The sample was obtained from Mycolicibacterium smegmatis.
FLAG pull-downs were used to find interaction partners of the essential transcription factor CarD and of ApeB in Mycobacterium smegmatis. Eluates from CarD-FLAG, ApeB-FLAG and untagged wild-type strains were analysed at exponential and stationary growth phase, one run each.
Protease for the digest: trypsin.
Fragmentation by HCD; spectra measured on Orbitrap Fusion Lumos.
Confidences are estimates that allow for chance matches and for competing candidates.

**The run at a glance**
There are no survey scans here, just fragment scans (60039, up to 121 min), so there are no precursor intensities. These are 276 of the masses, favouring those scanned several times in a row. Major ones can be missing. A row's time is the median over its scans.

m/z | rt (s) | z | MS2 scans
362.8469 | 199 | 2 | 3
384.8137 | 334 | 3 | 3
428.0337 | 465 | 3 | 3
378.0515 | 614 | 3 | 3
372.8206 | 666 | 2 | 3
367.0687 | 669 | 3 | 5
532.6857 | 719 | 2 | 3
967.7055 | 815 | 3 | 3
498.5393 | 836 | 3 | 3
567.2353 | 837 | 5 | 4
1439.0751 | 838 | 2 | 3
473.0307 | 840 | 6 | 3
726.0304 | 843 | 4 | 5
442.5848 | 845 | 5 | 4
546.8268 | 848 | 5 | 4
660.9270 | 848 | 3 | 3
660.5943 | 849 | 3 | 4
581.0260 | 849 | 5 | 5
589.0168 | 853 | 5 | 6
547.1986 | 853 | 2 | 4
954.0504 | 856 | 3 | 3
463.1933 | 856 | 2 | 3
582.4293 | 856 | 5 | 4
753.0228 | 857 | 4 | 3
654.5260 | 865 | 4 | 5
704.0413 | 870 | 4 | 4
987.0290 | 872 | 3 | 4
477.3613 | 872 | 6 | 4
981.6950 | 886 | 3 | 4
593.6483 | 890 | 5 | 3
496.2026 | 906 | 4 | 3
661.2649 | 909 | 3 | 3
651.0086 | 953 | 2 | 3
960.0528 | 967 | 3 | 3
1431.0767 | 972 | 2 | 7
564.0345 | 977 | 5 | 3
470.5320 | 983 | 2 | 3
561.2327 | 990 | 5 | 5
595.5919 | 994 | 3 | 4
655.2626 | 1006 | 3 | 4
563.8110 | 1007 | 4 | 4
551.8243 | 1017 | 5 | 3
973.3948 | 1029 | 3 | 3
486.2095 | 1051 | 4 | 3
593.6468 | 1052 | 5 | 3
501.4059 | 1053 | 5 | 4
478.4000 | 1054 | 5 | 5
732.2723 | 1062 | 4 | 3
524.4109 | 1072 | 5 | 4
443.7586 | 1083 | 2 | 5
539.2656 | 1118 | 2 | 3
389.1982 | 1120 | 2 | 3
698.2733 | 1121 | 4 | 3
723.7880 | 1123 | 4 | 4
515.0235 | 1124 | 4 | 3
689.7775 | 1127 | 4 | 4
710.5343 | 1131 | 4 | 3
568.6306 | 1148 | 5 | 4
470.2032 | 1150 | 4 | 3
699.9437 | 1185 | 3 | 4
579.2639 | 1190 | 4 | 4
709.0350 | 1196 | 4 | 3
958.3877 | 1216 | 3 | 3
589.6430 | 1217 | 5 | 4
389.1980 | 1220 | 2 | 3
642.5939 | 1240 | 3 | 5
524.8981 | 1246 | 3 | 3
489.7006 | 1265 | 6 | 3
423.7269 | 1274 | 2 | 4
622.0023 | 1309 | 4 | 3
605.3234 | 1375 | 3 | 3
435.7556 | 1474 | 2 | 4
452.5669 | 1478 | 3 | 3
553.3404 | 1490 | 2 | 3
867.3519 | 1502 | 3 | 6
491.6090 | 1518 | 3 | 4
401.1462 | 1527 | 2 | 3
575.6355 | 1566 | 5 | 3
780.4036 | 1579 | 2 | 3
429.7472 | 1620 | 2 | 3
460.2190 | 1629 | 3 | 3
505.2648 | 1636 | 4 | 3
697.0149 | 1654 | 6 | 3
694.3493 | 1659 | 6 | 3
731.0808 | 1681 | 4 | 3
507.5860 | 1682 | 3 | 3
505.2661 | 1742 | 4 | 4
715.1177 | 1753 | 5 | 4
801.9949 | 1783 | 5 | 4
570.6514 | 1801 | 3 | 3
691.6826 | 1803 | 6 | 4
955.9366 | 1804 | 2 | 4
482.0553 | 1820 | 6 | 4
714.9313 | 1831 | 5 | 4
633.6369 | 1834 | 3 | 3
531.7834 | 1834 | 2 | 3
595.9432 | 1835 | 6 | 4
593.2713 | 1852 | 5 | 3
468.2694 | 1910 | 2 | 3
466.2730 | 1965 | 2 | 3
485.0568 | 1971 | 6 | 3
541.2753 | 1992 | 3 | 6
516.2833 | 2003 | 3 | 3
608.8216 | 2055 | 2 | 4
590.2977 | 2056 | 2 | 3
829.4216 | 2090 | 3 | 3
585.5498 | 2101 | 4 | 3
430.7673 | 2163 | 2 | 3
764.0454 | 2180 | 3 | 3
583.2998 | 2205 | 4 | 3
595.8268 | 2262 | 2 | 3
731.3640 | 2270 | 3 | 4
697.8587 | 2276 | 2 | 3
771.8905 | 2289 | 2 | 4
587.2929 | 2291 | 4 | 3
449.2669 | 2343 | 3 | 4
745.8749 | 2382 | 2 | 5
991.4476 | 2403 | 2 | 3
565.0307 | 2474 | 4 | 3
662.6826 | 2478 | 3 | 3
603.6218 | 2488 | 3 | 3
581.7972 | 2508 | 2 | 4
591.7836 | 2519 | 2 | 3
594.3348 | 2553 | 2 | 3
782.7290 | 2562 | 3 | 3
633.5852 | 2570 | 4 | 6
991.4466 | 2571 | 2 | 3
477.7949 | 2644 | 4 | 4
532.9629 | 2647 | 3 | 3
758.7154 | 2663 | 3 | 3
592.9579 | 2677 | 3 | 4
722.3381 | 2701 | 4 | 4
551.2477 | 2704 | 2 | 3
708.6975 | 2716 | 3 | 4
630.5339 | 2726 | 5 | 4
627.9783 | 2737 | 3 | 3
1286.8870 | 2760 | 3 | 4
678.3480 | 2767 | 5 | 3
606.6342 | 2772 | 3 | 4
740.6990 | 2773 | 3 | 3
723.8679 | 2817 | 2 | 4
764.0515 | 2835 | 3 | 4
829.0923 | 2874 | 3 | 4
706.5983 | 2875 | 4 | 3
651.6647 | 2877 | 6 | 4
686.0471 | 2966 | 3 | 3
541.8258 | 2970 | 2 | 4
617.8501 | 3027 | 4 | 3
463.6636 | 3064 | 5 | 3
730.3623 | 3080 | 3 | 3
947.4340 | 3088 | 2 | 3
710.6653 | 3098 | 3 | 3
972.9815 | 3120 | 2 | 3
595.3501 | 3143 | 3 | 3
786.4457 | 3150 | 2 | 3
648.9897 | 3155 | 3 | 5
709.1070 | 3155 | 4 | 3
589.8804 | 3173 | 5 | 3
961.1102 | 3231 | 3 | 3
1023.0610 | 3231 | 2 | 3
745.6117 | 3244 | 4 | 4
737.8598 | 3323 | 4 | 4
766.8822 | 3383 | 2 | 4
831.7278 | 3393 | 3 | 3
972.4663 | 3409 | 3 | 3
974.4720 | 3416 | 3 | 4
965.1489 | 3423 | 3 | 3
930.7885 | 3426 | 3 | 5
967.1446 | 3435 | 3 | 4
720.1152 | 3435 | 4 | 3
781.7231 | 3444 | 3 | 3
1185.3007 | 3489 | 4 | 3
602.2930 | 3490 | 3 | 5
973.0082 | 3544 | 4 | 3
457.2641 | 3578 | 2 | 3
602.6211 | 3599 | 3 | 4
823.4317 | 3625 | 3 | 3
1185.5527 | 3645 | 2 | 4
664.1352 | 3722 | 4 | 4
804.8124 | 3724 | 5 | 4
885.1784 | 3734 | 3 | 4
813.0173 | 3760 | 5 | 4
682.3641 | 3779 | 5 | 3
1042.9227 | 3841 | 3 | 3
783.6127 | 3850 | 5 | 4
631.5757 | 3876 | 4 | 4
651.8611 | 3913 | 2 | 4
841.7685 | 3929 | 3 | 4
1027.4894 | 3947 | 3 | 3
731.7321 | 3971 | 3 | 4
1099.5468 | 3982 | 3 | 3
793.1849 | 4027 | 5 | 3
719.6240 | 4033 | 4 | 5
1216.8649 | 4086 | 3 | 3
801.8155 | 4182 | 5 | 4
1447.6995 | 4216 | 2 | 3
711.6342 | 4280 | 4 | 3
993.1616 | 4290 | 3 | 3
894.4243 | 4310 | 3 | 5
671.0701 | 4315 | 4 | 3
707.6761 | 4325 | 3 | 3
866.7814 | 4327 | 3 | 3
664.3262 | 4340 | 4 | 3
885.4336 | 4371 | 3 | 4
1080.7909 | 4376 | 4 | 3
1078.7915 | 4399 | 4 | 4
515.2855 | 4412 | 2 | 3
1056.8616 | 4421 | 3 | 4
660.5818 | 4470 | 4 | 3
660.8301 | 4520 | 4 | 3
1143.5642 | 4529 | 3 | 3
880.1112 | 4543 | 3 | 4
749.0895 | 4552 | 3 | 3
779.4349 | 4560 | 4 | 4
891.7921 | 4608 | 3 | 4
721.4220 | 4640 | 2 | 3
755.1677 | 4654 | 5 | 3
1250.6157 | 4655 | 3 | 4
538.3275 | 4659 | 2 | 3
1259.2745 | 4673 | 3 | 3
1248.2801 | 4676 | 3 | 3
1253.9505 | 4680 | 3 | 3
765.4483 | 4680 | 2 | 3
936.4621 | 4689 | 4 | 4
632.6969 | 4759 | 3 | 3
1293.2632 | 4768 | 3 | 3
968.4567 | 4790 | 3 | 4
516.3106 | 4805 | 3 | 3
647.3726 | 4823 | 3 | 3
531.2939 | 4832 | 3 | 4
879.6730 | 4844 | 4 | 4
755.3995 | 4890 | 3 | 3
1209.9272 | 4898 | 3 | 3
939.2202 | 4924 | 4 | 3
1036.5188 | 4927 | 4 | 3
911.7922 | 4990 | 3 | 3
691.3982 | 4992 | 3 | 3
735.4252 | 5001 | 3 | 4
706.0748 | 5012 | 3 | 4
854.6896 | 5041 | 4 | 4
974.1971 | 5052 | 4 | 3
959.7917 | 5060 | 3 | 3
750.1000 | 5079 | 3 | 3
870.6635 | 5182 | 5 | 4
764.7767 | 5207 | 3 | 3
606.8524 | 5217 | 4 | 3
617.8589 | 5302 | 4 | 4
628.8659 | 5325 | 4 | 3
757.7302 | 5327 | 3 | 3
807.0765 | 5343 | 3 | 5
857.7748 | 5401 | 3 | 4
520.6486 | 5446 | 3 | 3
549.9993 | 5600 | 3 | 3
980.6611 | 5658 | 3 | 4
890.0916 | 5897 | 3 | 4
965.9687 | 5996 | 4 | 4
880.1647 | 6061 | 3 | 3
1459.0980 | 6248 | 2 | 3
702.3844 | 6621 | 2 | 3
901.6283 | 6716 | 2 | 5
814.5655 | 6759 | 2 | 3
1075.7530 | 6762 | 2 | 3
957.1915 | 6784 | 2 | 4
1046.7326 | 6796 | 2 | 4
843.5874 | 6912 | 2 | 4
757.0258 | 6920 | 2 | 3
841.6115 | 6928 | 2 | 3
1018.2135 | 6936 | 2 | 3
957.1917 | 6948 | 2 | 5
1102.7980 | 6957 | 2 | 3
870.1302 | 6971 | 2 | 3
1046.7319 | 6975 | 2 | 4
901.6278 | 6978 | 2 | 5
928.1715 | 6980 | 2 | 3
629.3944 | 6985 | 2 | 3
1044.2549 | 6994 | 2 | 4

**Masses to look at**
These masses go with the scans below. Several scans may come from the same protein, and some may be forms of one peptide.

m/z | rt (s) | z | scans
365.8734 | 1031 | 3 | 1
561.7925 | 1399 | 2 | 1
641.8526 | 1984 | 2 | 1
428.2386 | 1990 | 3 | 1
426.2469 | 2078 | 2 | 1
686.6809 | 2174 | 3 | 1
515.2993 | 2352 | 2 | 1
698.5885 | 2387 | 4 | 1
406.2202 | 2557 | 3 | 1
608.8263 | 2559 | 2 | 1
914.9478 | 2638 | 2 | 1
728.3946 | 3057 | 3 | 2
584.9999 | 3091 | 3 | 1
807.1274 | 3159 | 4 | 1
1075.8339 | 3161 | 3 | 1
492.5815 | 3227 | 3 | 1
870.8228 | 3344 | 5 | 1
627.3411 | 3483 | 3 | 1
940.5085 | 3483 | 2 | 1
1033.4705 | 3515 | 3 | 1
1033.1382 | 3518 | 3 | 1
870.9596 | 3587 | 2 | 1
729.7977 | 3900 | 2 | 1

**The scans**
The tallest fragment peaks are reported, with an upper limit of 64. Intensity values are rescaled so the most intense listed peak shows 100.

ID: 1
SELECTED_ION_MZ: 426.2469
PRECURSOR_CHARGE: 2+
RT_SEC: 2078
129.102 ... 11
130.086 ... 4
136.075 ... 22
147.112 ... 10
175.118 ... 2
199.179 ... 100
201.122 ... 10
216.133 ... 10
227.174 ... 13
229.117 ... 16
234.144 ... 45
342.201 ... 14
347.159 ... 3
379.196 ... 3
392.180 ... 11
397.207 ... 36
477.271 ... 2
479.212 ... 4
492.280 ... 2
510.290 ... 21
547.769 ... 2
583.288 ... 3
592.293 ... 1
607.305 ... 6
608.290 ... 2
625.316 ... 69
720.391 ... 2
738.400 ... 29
Matched peaks: y1-H2O 129.102; y1-NH3 130.086; imm Y 136.075; y1 147.112; a2 199.179; internal-LD-CO 201.122; y2-H2O 216.133; b2 227.174; internal-LD 229.117; y2 234.144; b3 342.201; y3-H2O 379.196; internal-DLY 392.180; y3 397.207; internal-DLYS 479.212; y4-H2O 492.280; y4 510.290; y5-H2O 607.305; y5-NH3 608.290; y5 625.316; y6-H2O 720.391; y6 738.400
Proposed peptides:
- LLDLYSK (99%)
Protein: Delta(24)-sterol reductase (MSMEG_6283, A0R5R4)

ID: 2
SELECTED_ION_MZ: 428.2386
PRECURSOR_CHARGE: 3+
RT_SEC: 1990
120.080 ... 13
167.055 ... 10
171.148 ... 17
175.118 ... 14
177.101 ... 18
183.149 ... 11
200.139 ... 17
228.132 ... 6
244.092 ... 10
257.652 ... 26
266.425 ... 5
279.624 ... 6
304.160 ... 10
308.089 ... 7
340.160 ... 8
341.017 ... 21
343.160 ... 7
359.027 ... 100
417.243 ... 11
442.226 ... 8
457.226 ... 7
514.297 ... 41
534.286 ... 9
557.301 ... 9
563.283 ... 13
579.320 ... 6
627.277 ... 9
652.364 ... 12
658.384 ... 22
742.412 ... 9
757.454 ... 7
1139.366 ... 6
Matched peaks: a2 171.148; y1 175.118; y4²⁺ 257.652; y2 304.160; internal-VQD 343.160; y3 417.243; b4 442.226; y4 514.297; y6 742.412
Proposed peptides:
- VVQDVEVPIER (99%)
Protein: Delta(24)-sterol reductase (MSMEG_6283, A0R5R4)

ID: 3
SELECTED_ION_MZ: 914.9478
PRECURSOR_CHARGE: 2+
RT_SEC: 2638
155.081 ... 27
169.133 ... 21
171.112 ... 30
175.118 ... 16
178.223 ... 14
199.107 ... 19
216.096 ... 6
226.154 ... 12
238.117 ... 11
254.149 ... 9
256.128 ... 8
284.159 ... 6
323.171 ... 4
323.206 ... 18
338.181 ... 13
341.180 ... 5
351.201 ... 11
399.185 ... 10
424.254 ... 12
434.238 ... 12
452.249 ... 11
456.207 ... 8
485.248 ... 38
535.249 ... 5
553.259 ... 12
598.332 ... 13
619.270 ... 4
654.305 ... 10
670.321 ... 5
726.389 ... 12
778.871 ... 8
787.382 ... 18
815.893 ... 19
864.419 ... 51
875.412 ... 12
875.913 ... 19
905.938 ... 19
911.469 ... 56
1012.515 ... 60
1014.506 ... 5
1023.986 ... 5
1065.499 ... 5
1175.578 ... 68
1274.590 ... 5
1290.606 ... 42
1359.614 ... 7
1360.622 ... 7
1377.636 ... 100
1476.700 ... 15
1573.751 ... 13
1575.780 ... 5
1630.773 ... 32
Matched peaks: internal-PG 155.081; a2 171.112; y1 175.118; b2 199.107; b3-H2O 238.117; internal-GPV 254.149; b3 256.128; internal-PVS 284.159; y2 338.181; internal-GPVS 341.180; internal-PGPV 351.201; internal-PVSD 399.185; a5 424.254; b5-H2O 434.238; b5 452.249; y3 485.248; internal-PGPVSD 553.259; y4 598.332; b7 654.305; y5 726.389; y13-NH3²⁺ 778.871; y13²⁺ 787.382; y14²⁺ 815.893; y15²⁺ 864.419; p-H2O²⁺ 905.938; y7 911.469; y8 1012.515; y9 1175.578; y10 1290.606; y11-H2O 1359.614; y11-NH3 1360.622; y11 1377.636; y12 1476.700; y13 1573.751; y14 1630.773
Proposed peptides:
- TPGPVSDYTGQQIFYR (99%)
Protein: Delta(24)-sterol reductase (MSMEG_6283, A0R5R4)

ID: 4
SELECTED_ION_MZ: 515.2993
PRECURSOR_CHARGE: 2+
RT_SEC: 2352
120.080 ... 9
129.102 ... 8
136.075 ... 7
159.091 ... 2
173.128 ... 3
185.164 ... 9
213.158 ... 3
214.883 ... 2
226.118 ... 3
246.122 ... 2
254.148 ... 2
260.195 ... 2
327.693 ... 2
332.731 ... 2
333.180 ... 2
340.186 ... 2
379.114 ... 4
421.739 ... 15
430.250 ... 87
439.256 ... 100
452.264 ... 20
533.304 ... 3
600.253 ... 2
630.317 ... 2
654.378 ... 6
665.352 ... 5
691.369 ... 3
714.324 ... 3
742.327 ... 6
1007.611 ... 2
Matched peaks: -
Proposed peptides: unassigned

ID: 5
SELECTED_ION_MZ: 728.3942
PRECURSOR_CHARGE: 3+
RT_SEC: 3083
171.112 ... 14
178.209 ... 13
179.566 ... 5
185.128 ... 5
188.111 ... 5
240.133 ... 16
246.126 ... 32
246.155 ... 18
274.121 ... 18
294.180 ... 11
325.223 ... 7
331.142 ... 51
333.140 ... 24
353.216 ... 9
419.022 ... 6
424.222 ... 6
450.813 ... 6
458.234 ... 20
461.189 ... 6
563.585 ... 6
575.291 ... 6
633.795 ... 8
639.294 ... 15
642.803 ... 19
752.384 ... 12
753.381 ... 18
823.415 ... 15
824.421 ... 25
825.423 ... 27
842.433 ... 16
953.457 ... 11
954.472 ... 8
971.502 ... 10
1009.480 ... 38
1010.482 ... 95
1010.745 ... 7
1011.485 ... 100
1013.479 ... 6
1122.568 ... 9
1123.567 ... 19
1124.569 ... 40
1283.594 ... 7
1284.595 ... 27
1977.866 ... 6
Matched peaks: y2 246.155; y4 458.234; y8-H2O 824.421; y8-NH3 825.423; y8 842.433; b10-NH3 954.472; b10 971.502
Proposed peptides:
- TNVKGLDVSGLTGVIGVDPDAR (60%)
- other (40%)
Protein: Delta(24)-sterol reductase (MSMEG_6283, A0R5R4), if the peptide is right

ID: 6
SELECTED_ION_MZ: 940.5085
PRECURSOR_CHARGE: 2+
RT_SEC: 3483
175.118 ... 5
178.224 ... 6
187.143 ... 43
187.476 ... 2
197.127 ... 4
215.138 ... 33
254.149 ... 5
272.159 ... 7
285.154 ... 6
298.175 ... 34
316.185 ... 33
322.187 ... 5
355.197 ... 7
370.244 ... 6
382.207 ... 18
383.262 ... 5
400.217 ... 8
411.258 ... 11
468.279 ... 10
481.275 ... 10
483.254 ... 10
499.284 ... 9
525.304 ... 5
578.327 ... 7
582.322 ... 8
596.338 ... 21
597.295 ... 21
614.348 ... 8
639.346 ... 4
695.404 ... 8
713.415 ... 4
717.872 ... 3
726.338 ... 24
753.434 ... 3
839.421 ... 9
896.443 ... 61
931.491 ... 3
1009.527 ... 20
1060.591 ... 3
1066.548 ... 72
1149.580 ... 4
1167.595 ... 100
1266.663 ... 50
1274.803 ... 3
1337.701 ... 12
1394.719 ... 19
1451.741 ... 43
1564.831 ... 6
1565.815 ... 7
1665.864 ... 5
Matched peaks: y1 175.118; a2 187.143; b2-H2O 197.127; b2 215.138; internal-TLG-H2O 254.149; internal-TLG 272.159; internal-GGAV 285.154; b3-H2O 298.175; b3 316.185; y2 322.187; b4-H2O 411.258; b5-H2O 468.279; b6-H2O 525.304; b7-H2O 596.338; y5 597.295; b7 614.348; b8-H2O 695.404; b8 713.415; y6 726.338; y7 839.421; y8 896.443; y9 1009.527; y10 1066.548; y11-H2O 1149.580; y11 1167.595; y12 1266.663; y13 1337.701; y14 1394.719; y15 1451.741; y16 1564.831; y17 1665.864
Proposed peptides:
- TITLGGAVTGLGIESTSFR (99%)
Protein: Delta(24)-sterol reductase (MSMEG_6283, A0R5R4)

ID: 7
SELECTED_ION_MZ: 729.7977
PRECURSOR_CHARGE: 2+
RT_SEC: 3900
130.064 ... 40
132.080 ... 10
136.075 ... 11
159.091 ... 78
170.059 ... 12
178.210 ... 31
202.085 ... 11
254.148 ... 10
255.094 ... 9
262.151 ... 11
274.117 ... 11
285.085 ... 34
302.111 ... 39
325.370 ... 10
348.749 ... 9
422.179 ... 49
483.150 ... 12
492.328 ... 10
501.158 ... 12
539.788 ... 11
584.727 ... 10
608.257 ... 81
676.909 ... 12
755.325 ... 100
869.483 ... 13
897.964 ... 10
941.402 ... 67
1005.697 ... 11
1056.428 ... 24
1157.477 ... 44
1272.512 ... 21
Matched peaks: imm W 159.091; y2 262.151; a2 274.117; b2 302.111; y3 422.179; y4 608.257; y5 755.325; y6 941.402; y7 1056.428; y8 1157.477; y9 1272.512
Proposed peptides:
- WDTDWFWC[+57.0215]SR (99%)
Protein: Delta(24)-sterol reductase (MSMEG_6283, A0R5R4)

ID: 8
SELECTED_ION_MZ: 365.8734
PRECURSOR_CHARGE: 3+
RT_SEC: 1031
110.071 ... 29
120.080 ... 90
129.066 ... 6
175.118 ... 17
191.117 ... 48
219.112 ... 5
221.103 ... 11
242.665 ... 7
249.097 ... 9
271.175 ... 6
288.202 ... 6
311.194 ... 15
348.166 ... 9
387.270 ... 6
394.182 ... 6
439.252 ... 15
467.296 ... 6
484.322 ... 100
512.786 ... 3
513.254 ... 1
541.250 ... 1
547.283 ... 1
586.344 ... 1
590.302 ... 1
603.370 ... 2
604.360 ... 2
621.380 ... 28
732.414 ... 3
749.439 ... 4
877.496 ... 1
Matched peaks: imm H 110.071; imm F 120.080; internal-GA 129.066; y1 175.118; a2 191.117; b2 219.112; y4²⁺ 242.665; y2-NH3 271.175; y2 288.202; y5²⁺ 311.194; y3 387.270; internal-GAQH 394.182; y8²⁺ 439.252; y4-NH3 467.296; y4 484.322; y9²⁺ 512.786; y5-NH3 604.360; y5 621.380; y6-NH3 732.414; y6 749.439; y8 877.496
Proposed peptides:
- AFGAQHPVIR (99%)
Protein: Delta(24)-sterol reductase (MSMEG_6283, A0R5R4)

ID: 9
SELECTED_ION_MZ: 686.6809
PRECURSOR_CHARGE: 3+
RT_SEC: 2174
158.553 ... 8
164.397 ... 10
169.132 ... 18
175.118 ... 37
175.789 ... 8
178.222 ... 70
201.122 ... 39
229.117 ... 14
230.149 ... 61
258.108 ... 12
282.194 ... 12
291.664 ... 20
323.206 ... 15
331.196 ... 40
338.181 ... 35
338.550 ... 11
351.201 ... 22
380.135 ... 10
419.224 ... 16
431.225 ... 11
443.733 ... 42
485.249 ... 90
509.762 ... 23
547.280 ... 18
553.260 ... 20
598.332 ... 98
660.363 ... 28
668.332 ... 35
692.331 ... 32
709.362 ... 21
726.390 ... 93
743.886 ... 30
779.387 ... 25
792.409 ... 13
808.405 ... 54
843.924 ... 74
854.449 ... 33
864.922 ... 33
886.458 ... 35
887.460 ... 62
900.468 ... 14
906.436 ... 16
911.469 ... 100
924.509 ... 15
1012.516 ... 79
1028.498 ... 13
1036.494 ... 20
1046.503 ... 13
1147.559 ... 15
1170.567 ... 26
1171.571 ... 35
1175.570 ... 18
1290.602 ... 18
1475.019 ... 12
Compared with scan 3, this peptide measures about 229.14 Da heavier. The peaks in common include that scan's y2, y3, y4, y5, y7, y8, y9 and y10.
Matched peaks: y1 175.118; b2 230.149; b6²⁺ 291.664; b3 331.196; y2 338.181; internal-PGPV 351.201; y3 485.249; internal-PGPVSD 553.260; y4 598.332; y5-NH3 709.362; y5 726.390; y6 854.449; y16-NH3²⁺ 906.436; y7 911.469; y8 1012.516; b10-H2O 1028.498; b10 1046.503; b11 1147.559; y9 1175.570; y10 1290.602
Proposed peptides:
- TKTPGPVSDYTGQQIFYR (99%)
Protein: Delta(24)-sterol reductase (MSMEG_6283, A0R5R4)

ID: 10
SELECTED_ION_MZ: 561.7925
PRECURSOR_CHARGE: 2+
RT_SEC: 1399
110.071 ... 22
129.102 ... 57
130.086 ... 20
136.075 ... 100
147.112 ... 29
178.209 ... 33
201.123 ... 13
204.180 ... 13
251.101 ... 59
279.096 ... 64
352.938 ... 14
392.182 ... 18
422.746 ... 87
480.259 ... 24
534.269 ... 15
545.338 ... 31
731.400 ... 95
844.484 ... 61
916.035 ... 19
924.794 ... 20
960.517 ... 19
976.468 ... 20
Matched peaks: y1-H2O 129.102; y1-NH3 130.086; imm Y 136.075; y1 147.112; a2 251.101; b2 279.096; b3 392.182; y7²⁺ 422.746; y8²⁺ 480.259; y4 545.338; y6 731.400; y7 844.484; b8 976.468
Proposed peptides:
- YDIADRIEK (99%)
Protein: Delta(24)-sterol reductase (MSMEG_6283, A0R5R4)

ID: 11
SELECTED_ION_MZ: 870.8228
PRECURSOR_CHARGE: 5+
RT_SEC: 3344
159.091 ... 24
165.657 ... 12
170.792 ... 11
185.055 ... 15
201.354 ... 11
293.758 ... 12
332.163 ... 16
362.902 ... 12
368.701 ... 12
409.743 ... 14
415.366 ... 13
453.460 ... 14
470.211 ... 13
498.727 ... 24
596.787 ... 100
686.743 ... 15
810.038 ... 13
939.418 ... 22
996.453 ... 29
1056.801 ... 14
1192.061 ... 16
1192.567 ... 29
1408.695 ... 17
Matched peaks: imm W 159.091; b2-H2O 185.055; y8²⁺ 470.211; y9²⁺ 498.727; y11²⁺ 596.787; y8 939.418; y9 996.453; y11 1192.567
Proposed peptides:
- DSADGGASWPLYPLKAHHTYVNIGFWSSVPVGPEEGHTNR picked at isotope +1 (60%)
- other (40%)
Protein: Delta(24)-sterol reductase (MSMEG_6283, A0R5R4), if the peptide is right

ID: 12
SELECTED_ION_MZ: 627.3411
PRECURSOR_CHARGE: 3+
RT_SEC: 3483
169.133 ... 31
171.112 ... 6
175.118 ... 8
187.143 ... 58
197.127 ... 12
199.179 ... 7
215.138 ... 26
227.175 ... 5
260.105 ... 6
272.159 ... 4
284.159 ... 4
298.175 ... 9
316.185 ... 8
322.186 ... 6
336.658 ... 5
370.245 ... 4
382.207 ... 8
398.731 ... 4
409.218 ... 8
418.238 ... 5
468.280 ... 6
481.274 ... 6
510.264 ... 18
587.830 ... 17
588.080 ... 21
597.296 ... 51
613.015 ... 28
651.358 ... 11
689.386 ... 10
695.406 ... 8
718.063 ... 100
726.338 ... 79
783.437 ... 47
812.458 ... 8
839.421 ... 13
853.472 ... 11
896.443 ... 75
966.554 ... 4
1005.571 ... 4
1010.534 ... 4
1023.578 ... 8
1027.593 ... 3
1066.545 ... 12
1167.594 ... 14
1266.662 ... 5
Same neutral mass as scan 6, in a different charge state and at about the same time. Shared peaks include that scan's y2, y5, y6, y7, y8, y10, y11 and y12.
Matched peaks: internal-LG 171.112; y1 175.118; a2 187.143; b2-H2O 197.127; b2 215.138; internal-TLG 272.159; b3-H2O 298.175; b3 316.185; y2 322.186; y3 409.218; b5-H2O 468.280; y4 510.264; y5 597.296; b8-H2O 695.406; y6 726.338; y7 839.421; b10-H2O 853.472; y8 896.443; b11-H2O 966.554; b12-H2O 1023.578; y10 1066.545; y11 1167.594; y12 1266.662
Proposed peptides:
- TITLGGAVTGLGIESTSFR (99%)
Protein: Delta(24)-sterol reductase (MSMEG_6283, A0R5R4)

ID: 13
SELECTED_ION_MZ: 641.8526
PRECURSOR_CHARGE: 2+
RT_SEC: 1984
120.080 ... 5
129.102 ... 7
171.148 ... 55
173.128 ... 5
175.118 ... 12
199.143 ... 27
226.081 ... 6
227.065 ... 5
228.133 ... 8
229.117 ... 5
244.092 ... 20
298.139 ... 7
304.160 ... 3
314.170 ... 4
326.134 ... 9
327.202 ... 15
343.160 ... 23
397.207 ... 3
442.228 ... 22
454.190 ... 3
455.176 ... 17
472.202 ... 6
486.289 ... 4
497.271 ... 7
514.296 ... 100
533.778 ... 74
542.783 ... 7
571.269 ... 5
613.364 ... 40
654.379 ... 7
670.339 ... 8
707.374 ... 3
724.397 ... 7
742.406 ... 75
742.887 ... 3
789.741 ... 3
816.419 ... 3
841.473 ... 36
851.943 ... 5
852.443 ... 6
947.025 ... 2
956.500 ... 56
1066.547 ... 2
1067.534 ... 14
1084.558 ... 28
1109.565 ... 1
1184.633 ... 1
The same neutral mass as scan 2, at another charge and at about the same time. Shared peaks include that scan's b4, y1, y2, y4 and y6.
Matched peaks: a2 171.148; y1 175.118; b2 199.143; internal-VQ 228.133; internal-VE 229.117; internal-QD 244.092; y2 304.160; b3 327.202; internal-VQD 343.160; b4 442.228; internal-QDVE 472.202; y4-NH3 497.271; y4 514.296; y9-H2O²⁺ 533.778; y9²⁺ 542.783; y5 613.364; b6 670.339; y6-H2O 724.397; y6 742.406; y7 841.473; y8 956.500; y9-H2O 1066.547; y9-NH3 1067.534; y9 1084.558
Proposed peptides:
- VVQDVEVPIER (99%)
Protein: Delta(24)-sterol reductase (MSMEG_6283, A0R5R4)

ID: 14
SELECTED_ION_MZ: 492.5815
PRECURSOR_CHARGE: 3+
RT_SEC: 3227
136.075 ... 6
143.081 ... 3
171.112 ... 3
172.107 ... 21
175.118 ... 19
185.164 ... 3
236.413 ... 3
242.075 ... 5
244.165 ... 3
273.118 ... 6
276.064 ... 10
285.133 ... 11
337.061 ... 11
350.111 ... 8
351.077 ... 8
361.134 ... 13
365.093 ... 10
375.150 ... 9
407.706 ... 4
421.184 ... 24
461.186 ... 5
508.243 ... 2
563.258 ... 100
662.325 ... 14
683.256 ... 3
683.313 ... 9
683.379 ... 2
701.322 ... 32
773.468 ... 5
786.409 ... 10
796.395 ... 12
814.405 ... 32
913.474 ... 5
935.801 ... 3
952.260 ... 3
Matched peaks: internal-AA 143.081; internal-VA 171.112; y1 175.118; y2-NH3 273.118; b2 285.133; b7²⁺ 407.706; y3 421.184; y5 563.258; y6 662.325; b6-H2O 683.313; b6 701.322; a7 786.409; b7-H2O 796.395; b7 814.405; b8 913.474
Proposed peptides:
- FHSITDLVAAMDR (99%)
Protein: Delta(24)-sterol reductase (MSMEG_6283, A0R5R4)

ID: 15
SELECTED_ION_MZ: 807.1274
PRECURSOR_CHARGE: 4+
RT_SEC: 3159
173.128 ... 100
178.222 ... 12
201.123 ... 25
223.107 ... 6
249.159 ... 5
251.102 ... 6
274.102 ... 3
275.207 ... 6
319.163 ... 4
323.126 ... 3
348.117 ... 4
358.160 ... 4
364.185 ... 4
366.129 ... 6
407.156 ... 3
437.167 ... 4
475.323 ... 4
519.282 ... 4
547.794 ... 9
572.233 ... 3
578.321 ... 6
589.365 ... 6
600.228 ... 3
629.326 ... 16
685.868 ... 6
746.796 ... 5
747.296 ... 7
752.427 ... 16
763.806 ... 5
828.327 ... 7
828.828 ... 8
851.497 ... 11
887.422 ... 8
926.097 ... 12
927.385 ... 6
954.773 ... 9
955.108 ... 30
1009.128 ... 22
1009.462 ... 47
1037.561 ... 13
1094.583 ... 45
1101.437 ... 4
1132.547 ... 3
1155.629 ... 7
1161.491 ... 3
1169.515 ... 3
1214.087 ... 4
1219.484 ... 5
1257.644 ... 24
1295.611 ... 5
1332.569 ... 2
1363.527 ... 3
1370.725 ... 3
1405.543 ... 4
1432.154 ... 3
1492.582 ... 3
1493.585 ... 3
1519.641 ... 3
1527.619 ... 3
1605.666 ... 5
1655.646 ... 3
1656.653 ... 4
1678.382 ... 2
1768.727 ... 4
Matched peaks: a2 173.128; b2 201.123; internal-YS-CO 223.107; internal-YS 251.102; internal-SDA 274.102; y2 275.207; internal-YSD-H2O 348.117; internal-DEL 358.160; b3 364.185; internal-YSD 366.129; internal-YGGE 407.156; internal-YSDA 437.167; y4 475.323; y9²⁺ 519.282; y10²⁺ 547.794; y5 589.365; y11²⁺ 629.326; y12²⁺ 685.868; y6 752.427; y7 851.497; y22³⁺ 887.422; y24³⁺ 954.773; y24³⁺ isotope 955.108; y25³⁺ 1009.128; y25³⁺ isotope 1009.462; y9 1037.561; y10 1094.583; y11 1257.644; y12 1370.725
Proposed peptides:
- SLYSDAYYTRDEFDELYGGEVYNTVKK (90%)
Protein: Delta(24)-sterol reductase (MSMEG_6283, A0R5R4)

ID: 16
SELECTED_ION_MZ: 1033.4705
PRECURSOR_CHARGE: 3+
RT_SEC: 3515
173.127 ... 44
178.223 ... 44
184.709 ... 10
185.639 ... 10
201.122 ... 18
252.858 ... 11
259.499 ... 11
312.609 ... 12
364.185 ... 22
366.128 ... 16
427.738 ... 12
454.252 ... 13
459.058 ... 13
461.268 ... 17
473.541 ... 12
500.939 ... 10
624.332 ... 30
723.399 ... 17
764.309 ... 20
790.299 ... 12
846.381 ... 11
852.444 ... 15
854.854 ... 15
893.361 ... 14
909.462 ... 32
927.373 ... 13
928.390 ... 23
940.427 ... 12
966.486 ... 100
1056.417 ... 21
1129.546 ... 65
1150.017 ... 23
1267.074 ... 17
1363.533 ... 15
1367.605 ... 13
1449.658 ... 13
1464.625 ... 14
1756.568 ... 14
Matched peaks: a2 173.127; b2 201.122; b3 364.185; internal-YSD 366.128; y4 461.268; y5 624.332; y6 723.399; y7 852.444; b14-H2O²⁺ 854.854; y8 909.462; b15²⁺ 928.390; y9 966.486; y10 1129.546; y23²⁺ 1367.605; b12 1464.625
Proposed peptides:
- SLYSDAYYTRDEFDELYGGEVYNTVK picked at isotope +1 (90%)
Protein: Delta(24)-sterol reductase (MSMEG_6283, A0R5R4)

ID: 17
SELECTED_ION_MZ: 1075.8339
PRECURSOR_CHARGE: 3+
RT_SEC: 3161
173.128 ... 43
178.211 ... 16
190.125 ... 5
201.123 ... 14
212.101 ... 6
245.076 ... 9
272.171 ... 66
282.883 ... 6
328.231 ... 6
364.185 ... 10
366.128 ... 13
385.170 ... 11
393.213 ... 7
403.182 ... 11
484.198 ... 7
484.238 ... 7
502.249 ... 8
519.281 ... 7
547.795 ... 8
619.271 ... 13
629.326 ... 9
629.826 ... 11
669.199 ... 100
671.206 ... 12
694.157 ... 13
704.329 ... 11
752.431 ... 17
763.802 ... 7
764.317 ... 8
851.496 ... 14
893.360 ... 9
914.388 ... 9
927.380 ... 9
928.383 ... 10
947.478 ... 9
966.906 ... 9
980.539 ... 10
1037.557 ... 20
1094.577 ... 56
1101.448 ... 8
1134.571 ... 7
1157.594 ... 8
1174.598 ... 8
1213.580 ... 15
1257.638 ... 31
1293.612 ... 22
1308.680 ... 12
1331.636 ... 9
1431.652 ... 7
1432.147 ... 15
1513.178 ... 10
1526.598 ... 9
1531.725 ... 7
Same neutral mass as scan 15, at another charge and at about the same time. Recurring here: scan 15's y6, y7, y9, y9²⁺, y10, y10²⁺, y11 and y11²⁺.
Matched peaks: a2 173.128; b2 201.123; b3 364.185; internal-YSD 366.128; y9²⁺ 519.281; y10²⁺ 547.795; b6-H2O 619.271; y11²⁺ 629.326; y11²⁺ isotope 629.826; y6 752.431; y7 851.496; b15²⁺ 928.383; y8 980.539; y9 1037.557; y10 1094.577; y20²⁺ 1213.580; y11 1257.638; y24²⁺ 1431.652; y24²⁺ isotope 1432.147; y25²⁺ 1513.178
Proposed peptides:
- SLYSDAYYTRDEFDELYGGEVYNTVKK (90%)
Protein: Delta(24)-sterol reductase (MSMEG_6283, A0R5R4)

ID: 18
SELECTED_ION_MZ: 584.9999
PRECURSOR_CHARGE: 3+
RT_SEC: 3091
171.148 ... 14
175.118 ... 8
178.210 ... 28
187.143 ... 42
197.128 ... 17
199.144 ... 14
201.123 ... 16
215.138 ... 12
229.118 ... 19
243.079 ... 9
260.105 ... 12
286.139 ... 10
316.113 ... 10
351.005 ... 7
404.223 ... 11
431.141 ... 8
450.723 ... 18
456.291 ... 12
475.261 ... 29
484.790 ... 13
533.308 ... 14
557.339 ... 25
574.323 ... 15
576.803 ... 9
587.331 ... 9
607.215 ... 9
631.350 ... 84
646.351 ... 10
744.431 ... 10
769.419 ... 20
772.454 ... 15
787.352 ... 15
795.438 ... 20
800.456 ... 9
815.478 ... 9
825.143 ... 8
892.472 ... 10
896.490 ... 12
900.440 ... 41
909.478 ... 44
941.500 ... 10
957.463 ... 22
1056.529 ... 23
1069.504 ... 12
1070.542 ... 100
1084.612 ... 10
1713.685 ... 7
Matched peaks: a2 171.148; y1 175.118; b2 199.144; y3 404.223; y4 475.261; y5 574.323; y6 631.350; y7 744.431; y15-NH3²⁺ 769.419; y8 815.478; y11 1084.612
Proposed peptides:
- VVLLDEPTAALGVAQTR (99%)
Protein: Sugar ABC transporter ATP-binding protein (MSMEI_5859, I7G9N4)
Probably co-isolated: VC[+57.0215]NYVSWIK, charge 2, m/z 584.79; its peaks: b2 260.105; y4 533.308; y6 795.438; y7 909.478; y8 1069.504

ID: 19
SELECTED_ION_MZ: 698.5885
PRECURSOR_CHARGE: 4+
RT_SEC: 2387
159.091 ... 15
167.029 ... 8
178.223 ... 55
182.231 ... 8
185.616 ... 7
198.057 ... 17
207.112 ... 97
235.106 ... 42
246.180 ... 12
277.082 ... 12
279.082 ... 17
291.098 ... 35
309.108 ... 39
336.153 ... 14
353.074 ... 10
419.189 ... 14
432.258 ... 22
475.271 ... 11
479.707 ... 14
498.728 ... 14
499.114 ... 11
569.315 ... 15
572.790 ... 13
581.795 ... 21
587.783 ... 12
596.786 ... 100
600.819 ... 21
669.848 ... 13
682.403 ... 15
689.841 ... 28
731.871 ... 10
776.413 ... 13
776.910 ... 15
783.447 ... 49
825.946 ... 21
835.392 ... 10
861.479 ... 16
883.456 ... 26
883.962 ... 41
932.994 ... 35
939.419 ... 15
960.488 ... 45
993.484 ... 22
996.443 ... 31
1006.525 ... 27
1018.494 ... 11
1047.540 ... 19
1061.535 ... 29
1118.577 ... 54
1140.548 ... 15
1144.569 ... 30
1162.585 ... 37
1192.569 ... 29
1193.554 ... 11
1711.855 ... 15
Matched peaks: imm W 159.091; y9²⁺ 498.728; y11-H2O²⁺ 587.783; y11²⁺ 596.786; y13²⁺ 689.841; y8 939.419; b9 993.484; y9 996.443; b10 1140.548; y11 1192.569
Proposed peptides:
- AHHTYVNIGFWSSVPVGPEEGHTNR (90%)
Protein: Delta(24)-sterol reductase (MSMEG_6283, A0R5R4)

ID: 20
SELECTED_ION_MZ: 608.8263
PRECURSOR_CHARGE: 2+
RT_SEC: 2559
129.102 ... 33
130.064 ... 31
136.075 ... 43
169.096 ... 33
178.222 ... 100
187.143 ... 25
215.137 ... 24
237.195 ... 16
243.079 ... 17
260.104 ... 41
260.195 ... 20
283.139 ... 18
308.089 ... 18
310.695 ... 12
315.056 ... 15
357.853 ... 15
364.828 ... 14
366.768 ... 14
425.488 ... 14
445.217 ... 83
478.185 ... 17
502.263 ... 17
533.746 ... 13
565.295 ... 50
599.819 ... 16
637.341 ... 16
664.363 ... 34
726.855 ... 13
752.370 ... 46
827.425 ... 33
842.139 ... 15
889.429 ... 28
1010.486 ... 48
Matched peaks: imm Y 136.075; a2 187.143; b2 215.137; y6²⁺ 445.217; p-H2O²⁺ 599.819; y4 637.341; y5 752.370; y6 889.429
Proposed peptides:
- LTIHDYLWR (98%)
Protein: Delta(24)-sterol reductase (MSMEG_6283, A0R5R4)

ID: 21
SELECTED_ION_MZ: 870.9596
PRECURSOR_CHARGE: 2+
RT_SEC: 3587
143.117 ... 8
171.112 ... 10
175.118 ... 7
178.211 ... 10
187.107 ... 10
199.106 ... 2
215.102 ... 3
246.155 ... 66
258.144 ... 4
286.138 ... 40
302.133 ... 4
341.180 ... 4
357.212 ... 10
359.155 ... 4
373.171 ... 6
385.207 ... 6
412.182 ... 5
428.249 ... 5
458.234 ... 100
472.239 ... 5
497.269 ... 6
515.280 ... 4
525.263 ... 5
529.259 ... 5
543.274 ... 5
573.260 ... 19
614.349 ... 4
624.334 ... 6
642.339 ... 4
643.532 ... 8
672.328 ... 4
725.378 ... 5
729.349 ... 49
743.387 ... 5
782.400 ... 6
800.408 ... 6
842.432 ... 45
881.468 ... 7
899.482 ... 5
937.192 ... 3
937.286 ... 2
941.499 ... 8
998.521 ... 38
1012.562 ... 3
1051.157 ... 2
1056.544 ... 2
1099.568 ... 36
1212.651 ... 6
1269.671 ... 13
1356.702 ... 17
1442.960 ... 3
Matched peaks: a2 143.117; b2 171.112; y1 175.118; internal-VS 187.107; internal-DV 215.102; y2 246.155; a3 258.144; b3 286.138; internal-DVS 302.133; a4 357.212; internal-DVSG 359.155; b4 385.207; y4 458.234; b5 472.239; b6 529.259; y5 573.260; a7 614.349; b7-H2O 624.334; b7 642.339; y6 672.328; b8-H2O 725.378; y7 729.349; b8 743.387; b9-H2O 782.400; b9 800.408; y8 842.432; b10-H2O 881.468; b10 899.482; y9 941.499; y10 998.521; b11 1012.562; y11 1099.568; y12 1212.651; y13 1269.671; y14 1356.702
Proposed peptides:
- GLDVSGLTGVIGVDPDAR (99%)
Protein: Delta(24)-sterol reductase (MSMEG_6283, A0R5R4)

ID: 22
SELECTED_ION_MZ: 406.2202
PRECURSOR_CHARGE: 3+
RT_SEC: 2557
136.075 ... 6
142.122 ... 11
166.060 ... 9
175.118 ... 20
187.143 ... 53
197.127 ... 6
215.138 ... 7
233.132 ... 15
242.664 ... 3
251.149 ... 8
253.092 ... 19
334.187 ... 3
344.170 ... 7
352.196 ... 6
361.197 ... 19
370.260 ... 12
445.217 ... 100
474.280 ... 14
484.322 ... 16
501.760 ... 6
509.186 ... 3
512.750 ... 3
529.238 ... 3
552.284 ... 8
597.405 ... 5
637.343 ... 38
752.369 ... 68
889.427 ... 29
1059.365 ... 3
Same neutral mass as scan 20, in a different charge state and at about the same time. The peaks in common include that scan's b2, y4, y5, y6 and y6²⁺.
Matched peaks: imm Y 136.075; y1 175.118; a2 187.143; b2-H2O 197.127; b2 215.138; internal-IH 251.149; internal-HD 253.092; internal-TIH-H2O 334.187; y2-NH3 344.170; internal-TIH 352.196; y2 361.197; y6²⁺ 445.217; y3 474.280; y7²⁺ 501.760; internal-IHDY 529.238; y8²⁺ 552.284; y4 637.343; y5 752.369; y6 889.427
Proposed peptides:
- LTIHDYLWR (99%)
Protein: Delta(24)-sterol reductase (MSMEG_6283, A0R5R4)

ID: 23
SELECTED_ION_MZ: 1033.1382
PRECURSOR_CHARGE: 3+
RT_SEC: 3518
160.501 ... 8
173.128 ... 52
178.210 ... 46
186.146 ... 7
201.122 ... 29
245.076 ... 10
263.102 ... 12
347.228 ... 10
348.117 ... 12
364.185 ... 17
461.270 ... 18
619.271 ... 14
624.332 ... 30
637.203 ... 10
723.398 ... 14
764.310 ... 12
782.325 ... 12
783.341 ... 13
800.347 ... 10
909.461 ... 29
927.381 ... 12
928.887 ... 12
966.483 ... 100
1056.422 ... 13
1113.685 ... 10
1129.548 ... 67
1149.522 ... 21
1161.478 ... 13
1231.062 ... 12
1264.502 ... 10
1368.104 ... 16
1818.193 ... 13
Compared with scan 17, the neutral mass is about 128.09 Da lighter. Shared peaks include that scan's b2 and b3. Shifted by that mass: scan 17's y6 to 624.332 (y5 here), y7 to 723.398 (y6 here), y9 to 909.461 (y8 here), y10 to 966.483 (y9 here), y11 to 1129.548 (y10 here).
Matched peaks: a2 173.128; b2 201.122; internal-DE 245.076; internal-FD 263.102; y3 347.228; b3 364.185; y4 461.270; b6-H2O 619.271; y5 624.332; y6 723.398; b7-H2O 782.325; b7 800.347; y8 909.461; y9 966.483; y10 1129.548; y19²⁺ 1149.522; y20²⁺ 1231.062
Proposed peptides:
- SLYSDAYYTRDEFDELYGGEVYNTVK (90%)
Protein: Delta(24)-sterol reductase (MSMEG_6283, A0R5R4)

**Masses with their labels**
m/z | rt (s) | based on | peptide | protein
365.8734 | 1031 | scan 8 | AFGAQHPVIR | Delta(24)-sterol reductase (A0R5R4)
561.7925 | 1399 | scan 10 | YDIADRIEK | Delta(24)-sterol reductase (A0R5R4)
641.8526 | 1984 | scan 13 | VVQDVEVPIER | Delta(24)-sterol reductase (A0R5R4)
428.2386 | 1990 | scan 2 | VVQDVEVPIER | Delta(24)-sterol reductase (A0R5R4)
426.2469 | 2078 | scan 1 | LLDLYSK | Delta(24)-sterol reductase (A0R5R4)
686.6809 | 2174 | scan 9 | TKTPGPVSDYTGQQIFYR | Delta(24)-sterol reductase (A0R5R4)
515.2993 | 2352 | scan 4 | unknown | -
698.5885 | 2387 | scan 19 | AHHTYVNIGFWSSVPVGPEEGHTNR | Delta(24)-sterol reductase (A0R5R4)
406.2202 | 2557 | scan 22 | LTIHDYLWR | Delta(24)-sterol reductase (A0R5R4)
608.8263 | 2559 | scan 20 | LTIHDYLWR | Delta(24)-sterol reductase (A0R5R4)
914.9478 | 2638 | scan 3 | TPGPVSDYTGQQIFYR | Delta(24)-sterol reductase (A0R5R4)
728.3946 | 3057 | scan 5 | TNVKGLDVSGLTGVIGVDPDAR (uncertain) | Delta(24)-sterol reductase (A0R5R4), if the peptide is right
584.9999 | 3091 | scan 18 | VVLLDEPTAALGVAQTR | Sugar ABC transporter ATP-binding protein (I7G9N4)
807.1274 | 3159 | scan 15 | SLYSDAYYTRDEFDELYGGEVYNTVKK | Delta(24)-sterol reductase (A0R5R4)
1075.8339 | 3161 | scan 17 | SLYSDAYYTRDEFDELYGGEVYNTVKK | Delta(24)-sterol reductase (A0R5R4)
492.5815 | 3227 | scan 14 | FHSITDLVAAMDR | Delta(24)-sterol reductase (A0R5R4)
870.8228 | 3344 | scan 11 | DSADGGASWPLYPLKAHHTYVNIGFWSSVPVGPEEGHTNR picked at isotope +1 (uncertain) | Delta(24)-sterol reductase (A0R5R4), if the peptide is right
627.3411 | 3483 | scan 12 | TITLGGAVTGLGIESTSFR | Delta(24)-sterol reductase (A0R5R4)
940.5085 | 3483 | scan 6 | TITLGGAVTGLGIESTSFR | Delta(24)-sterol reductase (A0R5R4)
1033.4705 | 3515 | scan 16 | SLYSDAYYTRDEFDELYGGEVYNTVK picked at isotope +1 | Delta(24)-sterol reductase (A0R5R4)
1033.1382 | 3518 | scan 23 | SLYSDAYYTRDEFDELYGGEVYNTVK | Delta(24)-sterol reductase (A0R5R4)
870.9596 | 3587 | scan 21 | GLDVSGLTGVIGVDPDAR | Delta(24)-sterol reductase (A0R5R4)
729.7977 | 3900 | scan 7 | WDTDWFWC[+57.0215]SR | Delta(24)-sterol reductase (A0R5R4)

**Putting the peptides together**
- Scans 1, 2, 3, 6, 7, 8, 9, 10, 12, 13, 14, 15, 16, 17, 19, 20, 21, 22 and 23: 14 peptides of Delta(24)-sterol reductase (MSMEG_6283, A0R5R4). These scans cover residues 52-69, 101-119, 185-197, 230-247, 263-291, 314-322, 332-342, 383-407, 421-447 and 455-461 of its 466 residues. Scans 5 and 11 may belong here too.